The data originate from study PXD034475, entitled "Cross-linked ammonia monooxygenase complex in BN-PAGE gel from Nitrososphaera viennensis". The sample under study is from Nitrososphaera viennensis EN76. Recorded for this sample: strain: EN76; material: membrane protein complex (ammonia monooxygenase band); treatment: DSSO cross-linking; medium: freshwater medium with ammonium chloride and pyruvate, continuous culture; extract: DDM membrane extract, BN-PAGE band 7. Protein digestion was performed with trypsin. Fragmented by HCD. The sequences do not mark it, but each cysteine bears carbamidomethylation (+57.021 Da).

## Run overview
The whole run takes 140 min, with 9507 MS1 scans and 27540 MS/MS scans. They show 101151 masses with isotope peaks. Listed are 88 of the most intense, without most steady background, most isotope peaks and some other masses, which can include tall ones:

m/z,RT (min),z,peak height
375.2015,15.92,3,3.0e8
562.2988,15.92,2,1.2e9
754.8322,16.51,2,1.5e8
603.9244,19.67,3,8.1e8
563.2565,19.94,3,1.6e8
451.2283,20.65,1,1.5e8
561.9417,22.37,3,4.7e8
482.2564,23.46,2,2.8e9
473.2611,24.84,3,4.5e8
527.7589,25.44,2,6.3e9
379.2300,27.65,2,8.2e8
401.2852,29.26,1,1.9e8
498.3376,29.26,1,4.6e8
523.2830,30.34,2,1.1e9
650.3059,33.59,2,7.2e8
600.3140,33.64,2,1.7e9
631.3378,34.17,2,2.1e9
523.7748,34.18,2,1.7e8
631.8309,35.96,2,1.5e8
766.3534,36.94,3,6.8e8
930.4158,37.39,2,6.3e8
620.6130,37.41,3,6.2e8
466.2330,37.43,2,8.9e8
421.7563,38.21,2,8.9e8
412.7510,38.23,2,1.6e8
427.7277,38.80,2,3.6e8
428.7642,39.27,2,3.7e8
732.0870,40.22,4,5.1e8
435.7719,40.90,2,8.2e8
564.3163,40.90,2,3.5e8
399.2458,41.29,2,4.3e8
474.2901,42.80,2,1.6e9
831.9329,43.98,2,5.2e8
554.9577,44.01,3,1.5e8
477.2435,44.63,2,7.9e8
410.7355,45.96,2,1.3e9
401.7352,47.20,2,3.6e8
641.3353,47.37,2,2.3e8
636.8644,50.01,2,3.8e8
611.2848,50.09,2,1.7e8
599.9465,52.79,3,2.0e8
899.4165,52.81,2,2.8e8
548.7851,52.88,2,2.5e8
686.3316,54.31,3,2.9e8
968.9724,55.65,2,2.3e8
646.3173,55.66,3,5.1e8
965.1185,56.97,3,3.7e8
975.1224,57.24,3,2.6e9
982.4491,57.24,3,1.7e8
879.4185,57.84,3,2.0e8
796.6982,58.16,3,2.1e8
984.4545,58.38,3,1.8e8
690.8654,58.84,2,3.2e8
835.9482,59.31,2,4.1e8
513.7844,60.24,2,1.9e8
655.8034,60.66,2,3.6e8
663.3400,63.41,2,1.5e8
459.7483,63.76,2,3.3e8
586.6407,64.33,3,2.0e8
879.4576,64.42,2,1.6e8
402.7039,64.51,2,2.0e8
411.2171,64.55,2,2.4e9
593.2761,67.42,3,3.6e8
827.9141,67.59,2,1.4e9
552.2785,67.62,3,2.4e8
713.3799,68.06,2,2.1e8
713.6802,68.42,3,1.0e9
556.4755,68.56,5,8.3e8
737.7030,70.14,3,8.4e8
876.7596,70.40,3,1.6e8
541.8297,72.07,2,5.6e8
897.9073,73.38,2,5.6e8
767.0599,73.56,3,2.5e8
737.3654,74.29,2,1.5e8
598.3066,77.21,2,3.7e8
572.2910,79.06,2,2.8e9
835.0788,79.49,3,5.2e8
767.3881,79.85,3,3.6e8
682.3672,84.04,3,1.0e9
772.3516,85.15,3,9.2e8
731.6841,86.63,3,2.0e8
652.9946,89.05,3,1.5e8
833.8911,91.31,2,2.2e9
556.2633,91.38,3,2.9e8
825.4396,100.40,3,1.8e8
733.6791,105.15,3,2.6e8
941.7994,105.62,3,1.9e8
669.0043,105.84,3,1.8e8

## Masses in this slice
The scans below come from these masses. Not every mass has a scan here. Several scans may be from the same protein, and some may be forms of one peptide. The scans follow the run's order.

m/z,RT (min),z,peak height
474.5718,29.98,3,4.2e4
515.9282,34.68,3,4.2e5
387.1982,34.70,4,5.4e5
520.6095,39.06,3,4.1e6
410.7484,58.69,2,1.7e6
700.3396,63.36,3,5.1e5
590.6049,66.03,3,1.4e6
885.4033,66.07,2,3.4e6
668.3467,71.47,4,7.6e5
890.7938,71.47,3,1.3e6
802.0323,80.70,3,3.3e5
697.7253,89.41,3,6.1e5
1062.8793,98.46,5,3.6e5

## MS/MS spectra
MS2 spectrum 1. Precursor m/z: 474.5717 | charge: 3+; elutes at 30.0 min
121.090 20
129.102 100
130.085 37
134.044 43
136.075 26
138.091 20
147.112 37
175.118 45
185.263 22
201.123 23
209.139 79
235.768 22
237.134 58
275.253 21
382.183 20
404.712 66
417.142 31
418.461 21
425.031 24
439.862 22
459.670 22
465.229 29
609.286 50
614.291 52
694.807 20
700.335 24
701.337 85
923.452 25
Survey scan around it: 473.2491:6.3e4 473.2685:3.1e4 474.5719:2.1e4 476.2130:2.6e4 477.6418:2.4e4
Ranked matches:
1. HVYVDAKDEFAK | 0.90
Protein: Argininosuccinate synthase (argG, A0A060HL48)
Marked peaks: 129.102 = y1-H2O; 130.085 = y1-NH3; 136.075 = Imm-Y; 147.112 = y1; 201.123 = y2-NH3; 209.139 = a2; 237.134 = b2; 382.183 = b3-H2O; 404.712 = y7++; 609.286 = y5; 614.291 = b5; 923.452 = y8

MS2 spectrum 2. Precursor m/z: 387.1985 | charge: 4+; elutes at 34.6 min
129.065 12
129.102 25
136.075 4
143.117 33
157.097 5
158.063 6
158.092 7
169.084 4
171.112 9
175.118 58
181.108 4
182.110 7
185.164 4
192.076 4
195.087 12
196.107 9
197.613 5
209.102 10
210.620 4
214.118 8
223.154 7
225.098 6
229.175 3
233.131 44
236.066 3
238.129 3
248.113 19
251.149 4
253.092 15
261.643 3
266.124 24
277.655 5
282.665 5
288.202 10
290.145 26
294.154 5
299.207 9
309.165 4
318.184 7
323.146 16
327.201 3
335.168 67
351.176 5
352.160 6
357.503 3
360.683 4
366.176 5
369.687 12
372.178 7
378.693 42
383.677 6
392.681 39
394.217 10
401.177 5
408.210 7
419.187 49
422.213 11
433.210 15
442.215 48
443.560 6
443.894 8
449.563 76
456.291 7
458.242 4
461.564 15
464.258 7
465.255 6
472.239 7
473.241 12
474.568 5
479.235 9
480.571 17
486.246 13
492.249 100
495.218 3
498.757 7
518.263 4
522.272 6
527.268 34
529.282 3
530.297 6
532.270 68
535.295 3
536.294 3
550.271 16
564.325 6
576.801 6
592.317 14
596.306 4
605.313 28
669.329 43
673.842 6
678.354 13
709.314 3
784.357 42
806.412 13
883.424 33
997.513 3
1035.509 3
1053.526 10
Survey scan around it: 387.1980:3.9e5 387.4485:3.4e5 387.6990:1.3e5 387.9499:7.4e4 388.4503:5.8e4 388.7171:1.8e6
Ranked matches:
1. AGAHGVGIVDHIEDR | 0.99
Protein: Argininosuccinate synthase (argG, A0A060HL48)
Marked peaks: 129.065 = b2; 129.102 = int(GV-CO); 143.117 = int(GI-CO); 157.097 = int(GV); 158.092 = y1-NH3; 169.084 = b4++; 171.112 = int(GI); 175.118 = y1; 181.108 = int(AH-CO); 195.087 = int(HG); 209.102 = int(AH); 214.118 = int(GVG); 223.154 = int(HI-CO); 225.098 = int(DH-CO); 251.149 = int(HI); 253.092 = int(DH); 266.124 = int(GAH); 290.145 = y2; 294.154 = int(HGV); 323.146 = int(GAHG); 327.201 = int(GVGI); 335.168 = y5++; 351.176 = int(HGVG); 352.160 = int(VDH); 366.176 = int(DHI); 383.677 = y6-H2O++; 392.681 = y6++; 401.177 = y3-H2O; 419.187 = y3; 433.210 = y7-H2O++; 442.215 = y7++; 449.563 = y12+++; 473.241 = y13+++; 492.249 = y14+++; 495.218 = int(DHIE); 498.757 = y8++; 518.263 = y9-H2O++; 522.272 = a7; 527.268 = y9++; 532.270 = y4; 550.271 = b7; 576.801 = y10++; 596.306 = y11-H2O++; 605.313 = y11++; 669.329 = y5; 673.842 = y12++; 784.357 = y6; 883.424 = y7; 1035.509 = y9-H2O; 1053.526 = y9

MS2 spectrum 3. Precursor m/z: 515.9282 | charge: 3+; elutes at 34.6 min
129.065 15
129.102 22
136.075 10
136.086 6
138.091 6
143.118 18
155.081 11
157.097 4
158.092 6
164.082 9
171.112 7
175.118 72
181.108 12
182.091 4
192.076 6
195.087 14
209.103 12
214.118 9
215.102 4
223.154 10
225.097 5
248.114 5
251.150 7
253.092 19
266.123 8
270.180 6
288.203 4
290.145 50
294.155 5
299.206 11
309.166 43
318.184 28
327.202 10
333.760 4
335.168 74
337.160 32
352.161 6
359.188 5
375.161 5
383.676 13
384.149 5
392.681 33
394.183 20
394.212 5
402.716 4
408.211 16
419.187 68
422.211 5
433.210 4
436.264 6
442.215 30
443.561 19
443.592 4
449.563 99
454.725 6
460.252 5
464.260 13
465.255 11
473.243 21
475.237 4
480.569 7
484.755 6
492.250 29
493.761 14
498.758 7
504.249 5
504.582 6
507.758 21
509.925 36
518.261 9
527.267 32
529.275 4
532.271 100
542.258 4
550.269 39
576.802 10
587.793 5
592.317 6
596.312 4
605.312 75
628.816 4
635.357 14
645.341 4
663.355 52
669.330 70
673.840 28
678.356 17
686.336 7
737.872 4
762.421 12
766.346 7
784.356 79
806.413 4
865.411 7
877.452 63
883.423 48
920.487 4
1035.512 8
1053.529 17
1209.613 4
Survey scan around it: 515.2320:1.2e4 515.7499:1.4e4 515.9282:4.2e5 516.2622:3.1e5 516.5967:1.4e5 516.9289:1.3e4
The same neutral mass as scan 2, in a different charge state and at about the same time. Recurring here: scan 2's y9, y9++, y10++, y11++, y12++, y12+++, y13+++ and y14+++.
Ranked matches:
1. AGAHGVGIVDHIEDR | 0.99
Protein: Argininosuccinate synthase (argG, A0A060HL48)
Marked peaks: 129.065 = b2; 129.102 = int(GV-CO); 143.118 = int(GI-CO); 157.097 = int(GV); 158.092 = y1-NH3; 171.112 = int(GI); 175.118 = y1; 181.108 = int(AH-CO); 182.091 = b3-H2O; 195.087 = int(HG); 209.103 = int(AH); 214.118 = int(GVG); 215.102 = int(VD); 223.154 = int(HI-CO); 225.097 = int(DH-CO); 251.150 = int(HI); 253.092 = int(DH); 266.123 = int(GAH); 270.180 = int(VGI); 290.145 = y2; 294.155 = int(HGV); 309.166 = a4; 327.202 = int(GVGI); 335.168 = y5++; 337.160 = b4; 352.161 = int(VDH); 383.676 = y6-H2O++; 392.681 = y6++; 394.183 = b5; 419.187 = y3; 433.210 = y7-H2O++; 442.215 = y7++; 449.563 = y12+++; 473.243 = y13+++; 475.237 = b6-H2O; 492.250 = y14+++; 498.758 = y8++; 507.758 = b11++; 509.925 = precursor-H2O+++; 518.261 = y9-H2O++; 527.267 = y9++; 532.271 = y4; 550.269 = b7; 576.802 = y10++; 596.312 = y11-H2O++; 605.312 = y11++; 628.816 = b13++; 635.357 = a8; 645.341 = b8-H2O; 663.355 = b8; 669.330 = y5; 673.840 = y12++; 686.336 = b14++; 737.872 = y14++; 762.421 = b9; 766.346 = y6-H2O; 784.356 = y6; 865.411 = y7-H2O; 877.452 = b10; 883.423 = y7; 1035.512 = y9-H2O; 1053.529 = y9; 1209.613 = y11

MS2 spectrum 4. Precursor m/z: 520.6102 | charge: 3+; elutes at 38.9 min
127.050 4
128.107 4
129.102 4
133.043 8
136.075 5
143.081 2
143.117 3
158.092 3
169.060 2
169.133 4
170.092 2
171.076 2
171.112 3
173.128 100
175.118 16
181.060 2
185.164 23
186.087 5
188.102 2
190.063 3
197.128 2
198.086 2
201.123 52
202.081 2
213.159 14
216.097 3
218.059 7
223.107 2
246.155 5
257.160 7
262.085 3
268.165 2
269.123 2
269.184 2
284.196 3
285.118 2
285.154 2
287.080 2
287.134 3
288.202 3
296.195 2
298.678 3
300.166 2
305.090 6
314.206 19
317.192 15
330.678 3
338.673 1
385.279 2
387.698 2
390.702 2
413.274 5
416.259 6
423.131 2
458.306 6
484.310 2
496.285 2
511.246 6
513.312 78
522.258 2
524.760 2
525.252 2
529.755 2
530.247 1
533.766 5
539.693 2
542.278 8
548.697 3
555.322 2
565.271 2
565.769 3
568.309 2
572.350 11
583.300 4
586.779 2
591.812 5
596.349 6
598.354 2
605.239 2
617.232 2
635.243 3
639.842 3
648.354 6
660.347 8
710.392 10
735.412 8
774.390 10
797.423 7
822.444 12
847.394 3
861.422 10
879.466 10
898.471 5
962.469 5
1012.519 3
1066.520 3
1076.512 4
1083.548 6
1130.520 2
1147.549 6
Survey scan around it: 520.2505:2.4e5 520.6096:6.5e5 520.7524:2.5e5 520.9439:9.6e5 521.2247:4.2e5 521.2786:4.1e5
Ranked matches:
1. TVLVANTSNM(ox)PVAAR | 0.99
Protein: A-type ATP synthase subunit A (atpA, A0A060HN08)
Marked peaks: 143.081 = int(AA); 143.117 = int(VA-CO); 158.092 = y1-NH3; 169.133 = int(PV-CO); 171.112 = int(VA); 173.128 = a2; 175.118 = y1; 185.164 = int(VL-CO); 186.087 = int(AN); 188.102 = int(NT-CO); 197.128 = int(PV); 198.086 = int(NT-H2O); 201.123 = b2; 202.081 = int(SN); 213.159 = int(VL); 216.097 = int(NT); 246.155 = y2; 257.160 = y5++; 262.085 = int(NM(ox)); 268.165 = int(PVA); 269.123 = int(ANT-H2O); 284.196 = int(LVA); 285.154 = int(VAN); 287.134 = int(ANT); 296.195 = b3-H2O; 298.678 = y6-CH4SO++; 300.166 = y3-NH3; 314.206 = b3; 317.192 = y3; 330.678 = y6++; 385.279 = a4; 387.698 = y7++; 413.274 = b4; 416.259 = y4; 484.310 = b5; 496.285 = y5-NH3; 513.312 = y5; 529.755 = y10-H2O++; 530.247 = y10-NH3++; 565.271 = y11-H2O++; 565.769 = y11-NH3++; 596.349 = y6-CH4SO; 598.354 = b6; 660.347 = y6; 710.392 = y7-CH4SO; 774.390 = y7; 797.423 = y8-CH4SO; 861.422 = y8; 898.471 = y9-CH4SO; 962.469 = y9; 1012.519 = y10-CH4SO; 1076.512 = y10; 1083.548 = y11-CH4SO; 1130.520 = y11-NH3; 1147.549 = y11

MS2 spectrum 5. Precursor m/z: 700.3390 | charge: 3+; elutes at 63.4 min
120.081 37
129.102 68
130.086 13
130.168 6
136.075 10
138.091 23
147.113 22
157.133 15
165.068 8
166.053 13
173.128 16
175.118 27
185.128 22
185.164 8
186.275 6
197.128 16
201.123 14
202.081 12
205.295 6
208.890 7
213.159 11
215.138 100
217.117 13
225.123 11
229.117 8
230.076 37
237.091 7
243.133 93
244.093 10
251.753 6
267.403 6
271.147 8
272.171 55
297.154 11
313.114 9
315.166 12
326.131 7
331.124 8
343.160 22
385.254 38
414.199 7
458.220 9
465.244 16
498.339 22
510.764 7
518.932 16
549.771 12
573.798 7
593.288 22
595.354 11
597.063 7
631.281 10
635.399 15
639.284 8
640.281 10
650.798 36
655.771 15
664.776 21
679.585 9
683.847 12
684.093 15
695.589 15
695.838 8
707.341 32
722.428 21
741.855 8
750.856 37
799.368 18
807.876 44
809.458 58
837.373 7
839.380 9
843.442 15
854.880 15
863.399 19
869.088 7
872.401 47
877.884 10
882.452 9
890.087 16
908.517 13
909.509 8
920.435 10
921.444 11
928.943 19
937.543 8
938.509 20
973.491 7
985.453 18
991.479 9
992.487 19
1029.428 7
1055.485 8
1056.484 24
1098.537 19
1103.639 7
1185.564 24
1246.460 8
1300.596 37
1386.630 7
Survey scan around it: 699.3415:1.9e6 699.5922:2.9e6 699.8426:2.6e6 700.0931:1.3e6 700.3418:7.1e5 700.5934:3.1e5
Ranked matches:
1. ELIENSLDSCESSHILPR | 0.99
Protein: Type 2 DNA topoisomerase 6 subunit B (top6B, A0A060HNR0)
Marked peaks: 173.128 = int(SL-CO); 175.118 = y1; 201.123 = int(SL); 202.081 = int(NS); 215.138 = a2; 225.123 = b2-H2O; 229.117 = int(LD); 243.133 = b2; 244.093 = int(EN); 272.171 = y2; 297.154 = int(NSL-H2O); 313.114 = int(ENS-H2O); 315.166 = int(NSL); 331.124 = int(ENS); 385.254 = y3; 498.339 = y4; 549.771 = y9++; 593.288 = y10++; 635.399 = y5; 650.798 = y11++; 707.341 = y12++; 722.428 = y6; 741.855 = y13-H2O++; 750.856 = y13++; 799.368 = y14-NH3++; 807.876 = y14++; 809.458 = y7; 863.399 = y15-H2O++; 872.401 = y15++; 920.435 = y16-NH3++; 928.943 = y16++; 938.509 = y8; 1098.537 = y9; 1185.564 = y10; 1300.596 = y11

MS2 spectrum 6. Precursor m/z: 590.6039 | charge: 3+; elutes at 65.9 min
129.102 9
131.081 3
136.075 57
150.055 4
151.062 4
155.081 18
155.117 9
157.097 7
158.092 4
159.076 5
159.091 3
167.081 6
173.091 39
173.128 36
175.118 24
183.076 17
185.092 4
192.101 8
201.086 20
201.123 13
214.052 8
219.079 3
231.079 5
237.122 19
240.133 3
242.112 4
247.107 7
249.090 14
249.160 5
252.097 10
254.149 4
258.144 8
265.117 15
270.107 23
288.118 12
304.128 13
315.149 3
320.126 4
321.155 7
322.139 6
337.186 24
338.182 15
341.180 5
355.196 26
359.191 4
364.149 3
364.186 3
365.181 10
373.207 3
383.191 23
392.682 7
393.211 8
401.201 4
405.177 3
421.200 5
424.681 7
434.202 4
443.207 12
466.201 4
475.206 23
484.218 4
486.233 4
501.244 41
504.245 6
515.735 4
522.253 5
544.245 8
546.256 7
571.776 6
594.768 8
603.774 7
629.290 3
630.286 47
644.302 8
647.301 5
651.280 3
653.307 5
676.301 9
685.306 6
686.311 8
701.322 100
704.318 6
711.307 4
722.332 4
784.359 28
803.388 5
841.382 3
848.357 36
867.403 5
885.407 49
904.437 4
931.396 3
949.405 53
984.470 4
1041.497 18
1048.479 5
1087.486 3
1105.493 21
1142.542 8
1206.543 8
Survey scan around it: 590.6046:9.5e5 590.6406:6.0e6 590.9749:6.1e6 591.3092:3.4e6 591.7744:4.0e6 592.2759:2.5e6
Ranked matches:
1. EASIYTGVTM(ox)AEYYR | 0.99
Protein: A-type ATP synthase subunit A (atpA, A0A060HN08)
Marked peaks: 129.102 = int(GV-CO); 131.081 = int(AS-CO); 136.075 = Imm-Y; 157.097 = int(GV); 158.092 = y1-NH3; 159.076 = int(AS); 173.091 = a2; 173.128 = int(SI-CO); 175.118 = y1; 183.076 = b2-H2O; 201.086 = b2; 201.123 = int(SI); 219.079 = int(M(ox)A); 231.079 = int(TM(ox)-H2O); 237.122 = int(YT-CO); 240.133 = int(TGV-H2O); 247.107 = int(YT-H2O); 249.090 = int(TM(ox)); 258.144 = int(TGV); 265.117 = int(YT); 270.107 = b3-H2O; 288.118 = b3; 304.128 = int(YTG-H2O); 320.126 = int(TM(ox)A); 321.155 = y2-NH3; 322.139 = int(YTG); 338.182 = y2; 359.191 = int(TGVT); 364.149 = int(AEY); 364.186 = int(SIY); 373.207 = a4; 383.191 = b4-H2O; 392.682 = y6-CH4SO++; 401.201 = b4; 405.177 = int(GVTM(ox)); 424.681 = y6++; 443.207 = y7-CH4SO++; 466.201 = y7-H2O++; 475.206 = y7++; 484.218 = y3-NH3; 501.244 = y3; 515.735 = y8-H2O++; 544.245 = y9-H2O++; 546.256 = b5-H2O; 571.776 = y10-CH4SO++; 594.768 = y10-H2O++; 603.774 = y10++; 630.286 = y4; 647.301 = b6-H2O; 653.307 = y11-CH4SO++; 676.301 = y11-H2O++; 685.306 = y11++; 701.322 = y5; 704.318 = b7-H2O; 722.332 = b7; 784.359 = y6-CH4SO; 803.388 = b8-H2O; 848.357 = y6; 885.407 = precursor++; 904.437 = b9-H2O; 931.396 = y7-H2O; 949.405 = y7; 984.470 = y8-CH4SO; 1041.497 = y9-CH4SO; 1048.479 = y8; 1087.486 = y9-H2O; 1105.493 = y9; 1142.542 = y10-CH4SO; 1206.543 = y10

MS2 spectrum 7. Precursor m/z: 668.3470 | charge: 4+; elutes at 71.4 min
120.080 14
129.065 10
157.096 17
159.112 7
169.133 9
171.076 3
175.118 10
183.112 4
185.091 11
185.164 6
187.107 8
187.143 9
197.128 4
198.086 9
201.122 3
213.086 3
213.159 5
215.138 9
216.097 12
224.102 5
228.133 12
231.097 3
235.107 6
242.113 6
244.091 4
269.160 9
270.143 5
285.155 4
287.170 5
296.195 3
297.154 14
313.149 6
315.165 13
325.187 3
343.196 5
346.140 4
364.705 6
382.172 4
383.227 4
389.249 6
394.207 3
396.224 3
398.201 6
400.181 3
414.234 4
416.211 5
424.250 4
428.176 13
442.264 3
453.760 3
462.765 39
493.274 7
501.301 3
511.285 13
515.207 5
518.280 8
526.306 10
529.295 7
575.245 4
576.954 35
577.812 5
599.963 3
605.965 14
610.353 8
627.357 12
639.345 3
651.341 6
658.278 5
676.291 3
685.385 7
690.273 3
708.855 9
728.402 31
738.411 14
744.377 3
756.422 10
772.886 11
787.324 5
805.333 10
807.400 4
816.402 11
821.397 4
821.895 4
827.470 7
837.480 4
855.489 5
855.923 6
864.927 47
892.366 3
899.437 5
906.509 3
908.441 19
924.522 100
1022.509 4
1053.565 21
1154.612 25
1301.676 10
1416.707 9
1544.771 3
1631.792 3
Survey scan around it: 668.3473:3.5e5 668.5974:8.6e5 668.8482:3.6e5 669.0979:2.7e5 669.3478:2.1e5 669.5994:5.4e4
Ranked matches:
1. AGSVTLVGAVSPSGADFTEPVTTHTIR | 0.99
Protein: A-type ATP synthase subunit A (atpA, A0A060HN08)
Marked peaks: 120.080 = Imm-F; 129.065 = b2; 157.096 = int(VG); 159.112 = int(SV-CO); 169.133 = int(PV-CO); 175.118 = y1; 183.112 = int(VT-H2O); 185.091 = int(SP); 185.164 = int(LV-CO); 187.107 = int(SV); 187.143 = int(TL-CO); 197.128 = int(PV); 198.086 = b3-H2O; 201.122 = int(VT); 213.086 = int(TE-H2O); 213.159 = int(LV); 215.138 = int(TL); 216.097 = b3; 224.102 = int(PSG-H2O); 228.133 = int(VGA); 231.097 = int(TE); 242.113 = int(PSG); 244.091 = int(GAD); 287.170 = a4; 297.154 = b4-H2O; 313.149 = int(PSGA); 315.165 = b4; 364.705 = y6++; 389.249 = y3; 398.201 = b5-H2O; 414.234 = y7++; 416.211 = b5; 428.176 = int(PSGAD); 453.760 = y8-H2O++; 462.765 = y8++; 501.301 = a6; 511.285 = b6-H2O; 518.280 = y9-H2O++; 526.306 = y4; 529.295 = b6; 575.245 = int(PSGADF); 576.954 = y16+++; 577.812 = y10++; 605.965 = y17+++; 610.353 = b7-H2O; 627.357 = y5; 651.341 = y11++; 685.385 = b8; 708.855 = y12++; 728.402 = y6; 738.411 = b9-H2O; 744.377 = y13++; 756.422 = b9; 772.886 = y14++; 807.400 = y15-H2O++; 816.402 = y15++; 827.470 = y7; 837.480 = b10-H2O; 855.489 = b10; 855.923 = y16-H2O++; 864.927 = y16++; 899.437 = y17-H2O++; 906.509 = y8-H2O; 908.441 = y17++; 924.522 = y8; 1053.565 = y9; 1154.612 = y10; 1301.676 = y11; 1416.707 = y12; 1544.771 = y14; 1631.792 = y15

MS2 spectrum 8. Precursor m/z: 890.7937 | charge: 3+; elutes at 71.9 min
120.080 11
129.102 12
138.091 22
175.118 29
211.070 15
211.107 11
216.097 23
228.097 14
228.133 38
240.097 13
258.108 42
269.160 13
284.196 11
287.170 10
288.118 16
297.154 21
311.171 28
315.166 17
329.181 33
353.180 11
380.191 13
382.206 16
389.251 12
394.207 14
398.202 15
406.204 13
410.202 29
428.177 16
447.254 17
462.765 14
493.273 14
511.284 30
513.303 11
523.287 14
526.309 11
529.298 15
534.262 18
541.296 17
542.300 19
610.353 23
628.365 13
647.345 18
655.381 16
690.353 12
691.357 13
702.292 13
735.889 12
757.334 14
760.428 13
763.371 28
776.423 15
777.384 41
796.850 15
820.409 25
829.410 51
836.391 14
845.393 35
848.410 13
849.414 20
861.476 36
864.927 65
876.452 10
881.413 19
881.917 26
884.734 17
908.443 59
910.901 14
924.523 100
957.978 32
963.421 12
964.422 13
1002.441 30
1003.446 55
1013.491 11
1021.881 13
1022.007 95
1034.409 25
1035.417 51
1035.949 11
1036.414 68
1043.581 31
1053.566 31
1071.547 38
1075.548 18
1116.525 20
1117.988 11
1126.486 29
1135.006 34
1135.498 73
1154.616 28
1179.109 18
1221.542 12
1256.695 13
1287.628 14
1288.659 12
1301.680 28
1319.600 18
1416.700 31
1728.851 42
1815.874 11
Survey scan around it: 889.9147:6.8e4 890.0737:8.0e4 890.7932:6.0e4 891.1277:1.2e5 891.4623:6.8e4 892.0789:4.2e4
Same neutral mass as scan 7, in a different charge state and at about the same time. Recurring here: that scan's y8, y8++, y9, y10, y11, y12, y16++ and y17++.
Ranked matches:
1. AGSVTLVGAVSPSGADFTEPVTTHTIR | 0.99
Protein: A-type ATP synthase subunit A (atpA, A0A060HN08)
Marked peaks: 120.080 = Imm-F; 175.118 = y1; 216.097 = b3; 228.133 = int(VGA); 287.170 = a4; 297.154 = b4-H2O; 315.166 = b4; 389.251 = y3; 398.202 = b5-H2O; 428.177 = int(PSGAD); 462.765 = y8++; 511.284 = b6-H2O; 526.309 = y4; 529.298 = b6; 610.353 = b7-H2O; 628.365 = b7; 864.927 = y16++; 908.443 = y17++; 924.523 = y8; 957.978 = y18++; 1013.491 = y20-NH3++; 1022.007 = y20++; 1053.566 = y9; 1071.547 = y21++; 1154.616 = y10; 1301.680 = y11; 1416.700 = y12; 1728.851 = y16; 1815.874 = y17

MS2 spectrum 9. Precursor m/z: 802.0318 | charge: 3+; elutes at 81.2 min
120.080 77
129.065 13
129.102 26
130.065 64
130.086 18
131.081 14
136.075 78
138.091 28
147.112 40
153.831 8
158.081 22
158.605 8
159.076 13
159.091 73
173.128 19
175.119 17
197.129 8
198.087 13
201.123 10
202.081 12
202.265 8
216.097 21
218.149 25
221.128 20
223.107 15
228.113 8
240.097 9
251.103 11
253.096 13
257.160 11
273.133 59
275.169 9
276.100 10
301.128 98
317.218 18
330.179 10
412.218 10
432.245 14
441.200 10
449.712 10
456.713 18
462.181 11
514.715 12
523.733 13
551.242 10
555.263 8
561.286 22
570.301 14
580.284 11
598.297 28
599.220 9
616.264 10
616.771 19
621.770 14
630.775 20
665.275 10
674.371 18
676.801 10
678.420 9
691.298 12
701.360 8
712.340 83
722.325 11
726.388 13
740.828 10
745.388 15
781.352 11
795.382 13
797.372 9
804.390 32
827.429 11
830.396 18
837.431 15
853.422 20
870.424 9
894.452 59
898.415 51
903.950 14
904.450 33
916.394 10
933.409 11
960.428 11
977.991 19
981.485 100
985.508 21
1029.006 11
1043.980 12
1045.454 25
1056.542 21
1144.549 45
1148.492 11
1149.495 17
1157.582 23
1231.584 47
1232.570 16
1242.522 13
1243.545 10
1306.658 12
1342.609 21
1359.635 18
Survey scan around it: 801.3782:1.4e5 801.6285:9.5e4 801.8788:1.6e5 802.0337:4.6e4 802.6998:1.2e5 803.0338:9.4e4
Ranked matches:
1. HYPSINWM(ox)QSYSGYLEDVAK | 0.99
Protein: A-type ATP synthase subunit A (atpA, A0A060HN08)
Marked peaks: 129.102 = y1-H2O; 130.086 = y1-NH3; 136.075 = Imm-Y; 147.112 = y1; 159.091 = Imm-W; 198.087 = int(QS-H2O); 201.123 = y2-NH3; 216.097 = int(QS); 218.149 = y2; 223.107 = int(SY-CO); 251.103 = int(SY); 273.133 = a2; 276.100 = int(M(ox)Q); 301.128 = b2; 317.218 = y3; 412.218 = int(PSIN); 432.245 = y4; 441.200 = b7-NH3++; 449.712 = b7++; 462.181 = int(WM(ox)Q); 514.715 = b8-NH3++; 561.286 = y5; 570.301 = a5; 580.284 = b5-H2O; 598.297 = b5; 621.770 = b10-H2O++; 630.775 = b10++; 674.371 = y6; 712.340 = b6; 837.431 = y7; 870.424 = a7; 894.452 = y8; 898.415 = b7; 981.485 = y9; 1043.980 = y18-NH3++; 1045.454 = b8; 1144.549 = y10; 1231.584 = y11; 1242.522 = b10-H2O; 1342.609 = y12-NH3; 1359.635 = y12

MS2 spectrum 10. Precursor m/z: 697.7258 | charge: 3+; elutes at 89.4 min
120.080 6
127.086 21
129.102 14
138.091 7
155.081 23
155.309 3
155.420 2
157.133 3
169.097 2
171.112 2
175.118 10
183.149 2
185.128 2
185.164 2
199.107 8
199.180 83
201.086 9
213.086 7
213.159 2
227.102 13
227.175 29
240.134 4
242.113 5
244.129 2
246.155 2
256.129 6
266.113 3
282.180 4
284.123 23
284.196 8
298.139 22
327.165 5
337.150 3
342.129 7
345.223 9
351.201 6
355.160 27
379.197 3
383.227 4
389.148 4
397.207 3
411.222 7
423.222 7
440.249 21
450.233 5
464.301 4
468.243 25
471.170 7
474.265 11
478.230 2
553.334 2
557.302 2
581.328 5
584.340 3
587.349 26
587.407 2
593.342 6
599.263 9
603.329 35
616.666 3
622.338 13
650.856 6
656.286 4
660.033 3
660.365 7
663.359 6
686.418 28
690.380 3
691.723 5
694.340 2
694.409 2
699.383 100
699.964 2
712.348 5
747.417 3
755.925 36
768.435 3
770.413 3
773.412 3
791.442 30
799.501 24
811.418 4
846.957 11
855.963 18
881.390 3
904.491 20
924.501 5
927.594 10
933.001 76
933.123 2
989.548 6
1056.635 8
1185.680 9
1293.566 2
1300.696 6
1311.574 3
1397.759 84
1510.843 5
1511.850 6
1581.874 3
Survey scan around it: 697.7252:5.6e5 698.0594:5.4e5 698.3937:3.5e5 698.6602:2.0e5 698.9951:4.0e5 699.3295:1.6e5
Ranked matches:
1. LLGPEALPDEEKLVLEVAR | 0.99
Protein: A-type ATP synthase subunit A (atpA, A0A060HN08)
Marked peaks: 127.086 = int(GP-CO); 155.081 = int(GP); 157.133 = int(AL-CO); 171.112 = int(LG); 175.118 = y1; 185.128 = int(AL); 185.164 = int(LV-CO); 199.107 = int(PE-CO); 199.180 = a2; 201.086 = int(EA); 213.086 = int(PD); 213.159 = int(LV); 227.102 = int(PE); 227.175 = b2; 246.155 = y2; 266.113 = int(GPE-H2O); 282.180 = int(ALP); 284.123 = int(GPE); 284.196 = b3; 298.139 = int(PEA); 342.129 = int(PDE); 345.223 = y3; 355.160 = int(GPEA); 397.207 = int(LGPE); 411.222 = int(PEAL); 464.301 = y8++; 471.170 = int(PDEE); 474.265 = y4; 553.334 = a6; 581.328 = b6; 584.340 = y10-H2O++; 587.349 = y5; 593.342 = y10++; 599.263 = int(PDEEK); 603.329 = y16+++; 622.338 = y17+++; 650.856 = y11++; 660.033 = y18+++; 686.418 = y6; 690.380 = y12-H2O++; 691.723 = precursor-H2O+++; 694.409 = b7; 699.383 = y12++; 712.348 = int(PDEEKL); 747.417 = y13-NH3++; 755.925 = y13++; 791.442 = y14++; 799.501 = y7; 846.957 = y15-H2O++; 855.963 = y15++; 904.491 = y16++; 927.594 = y8; 933.001 = y17++; 989.548 = y18++; 1056.635 = y9; 1185.680 = y10; 1300.696 = y11; 1397.759 = y12; 1510.843 = y13; 1511.850 = y13 13C; 1581.874 = y14

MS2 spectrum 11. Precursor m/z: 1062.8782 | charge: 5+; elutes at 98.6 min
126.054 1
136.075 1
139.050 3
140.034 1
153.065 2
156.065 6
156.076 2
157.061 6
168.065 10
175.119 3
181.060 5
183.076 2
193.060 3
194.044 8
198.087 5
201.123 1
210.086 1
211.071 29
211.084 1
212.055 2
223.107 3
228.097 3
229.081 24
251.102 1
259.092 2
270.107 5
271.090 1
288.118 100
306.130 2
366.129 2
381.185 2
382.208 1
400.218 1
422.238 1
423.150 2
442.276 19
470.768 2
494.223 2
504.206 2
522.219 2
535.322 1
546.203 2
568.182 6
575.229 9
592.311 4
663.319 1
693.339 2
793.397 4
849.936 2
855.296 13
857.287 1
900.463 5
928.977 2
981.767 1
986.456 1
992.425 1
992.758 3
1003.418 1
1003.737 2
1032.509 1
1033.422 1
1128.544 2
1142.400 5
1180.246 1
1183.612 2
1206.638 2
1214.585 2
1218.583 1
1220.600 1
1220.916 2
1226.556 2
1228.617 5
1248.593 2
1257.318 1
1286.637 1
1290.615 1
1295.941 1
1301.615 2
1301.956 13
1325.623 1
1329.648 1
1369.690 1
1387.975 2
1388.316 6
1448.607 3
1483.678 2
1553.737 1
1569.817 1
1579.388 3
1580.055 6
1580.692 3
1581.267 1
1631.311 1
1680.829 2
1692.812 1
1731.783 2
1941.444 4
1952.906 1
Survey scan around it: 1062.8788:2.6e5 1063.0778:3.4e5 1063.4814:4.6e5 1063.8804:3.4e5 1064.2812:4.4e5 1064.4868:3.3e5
Ranked matches: no confident match

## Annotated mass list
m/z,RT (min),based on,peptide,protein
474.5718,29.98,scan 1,HVYVDAKDEFAK,argG
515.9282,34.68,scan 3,AGAHGVGIVDHIEDR,argG
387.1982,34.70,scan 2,AGAHGVGIVDHIEDR,argG
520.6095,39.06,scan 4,TVLVANTSNM(ox)PVAAR,atpA
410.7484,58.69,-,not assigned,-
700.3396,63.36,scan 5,ELIENSLDSCESSHILPR,top6B
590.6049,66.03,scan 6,EASIYTGVTM(ox)AEYYR,atpA
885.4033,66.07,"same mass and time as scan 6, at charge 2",EASIYTGVTM(ox)AEYYR,atpA
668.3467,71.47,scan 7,AGSVTLVGAVSPSGADFTEPVTTHTIR,atpA
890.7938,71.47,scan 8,AGSVTLVGAVSPSGADFTEPVTTHTIR,atpA
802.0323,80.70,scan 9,HYPSINWM(ox)QSYSGYLEDVAK,atpA
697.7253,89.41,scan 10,LLGPEALPDEEKLVLEVAR,atpA
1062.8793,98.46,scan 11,not assigned,-

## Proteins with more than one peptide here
- Scans 1, 2 and 3: 2 peptides of Argininosuccinate synthase (argG, A0A060HL48). These scans cover residues 66-77 and 251-265 of its 410 residues.
- Scans 4, 6, 7, 8, 9 and 10: 5 peptides of A-type ATP synthase subunit A (atpA, A0A060HN08). These scans cover residues 292-321, 384-410, 427-446 and 479-497 of its 600 residues.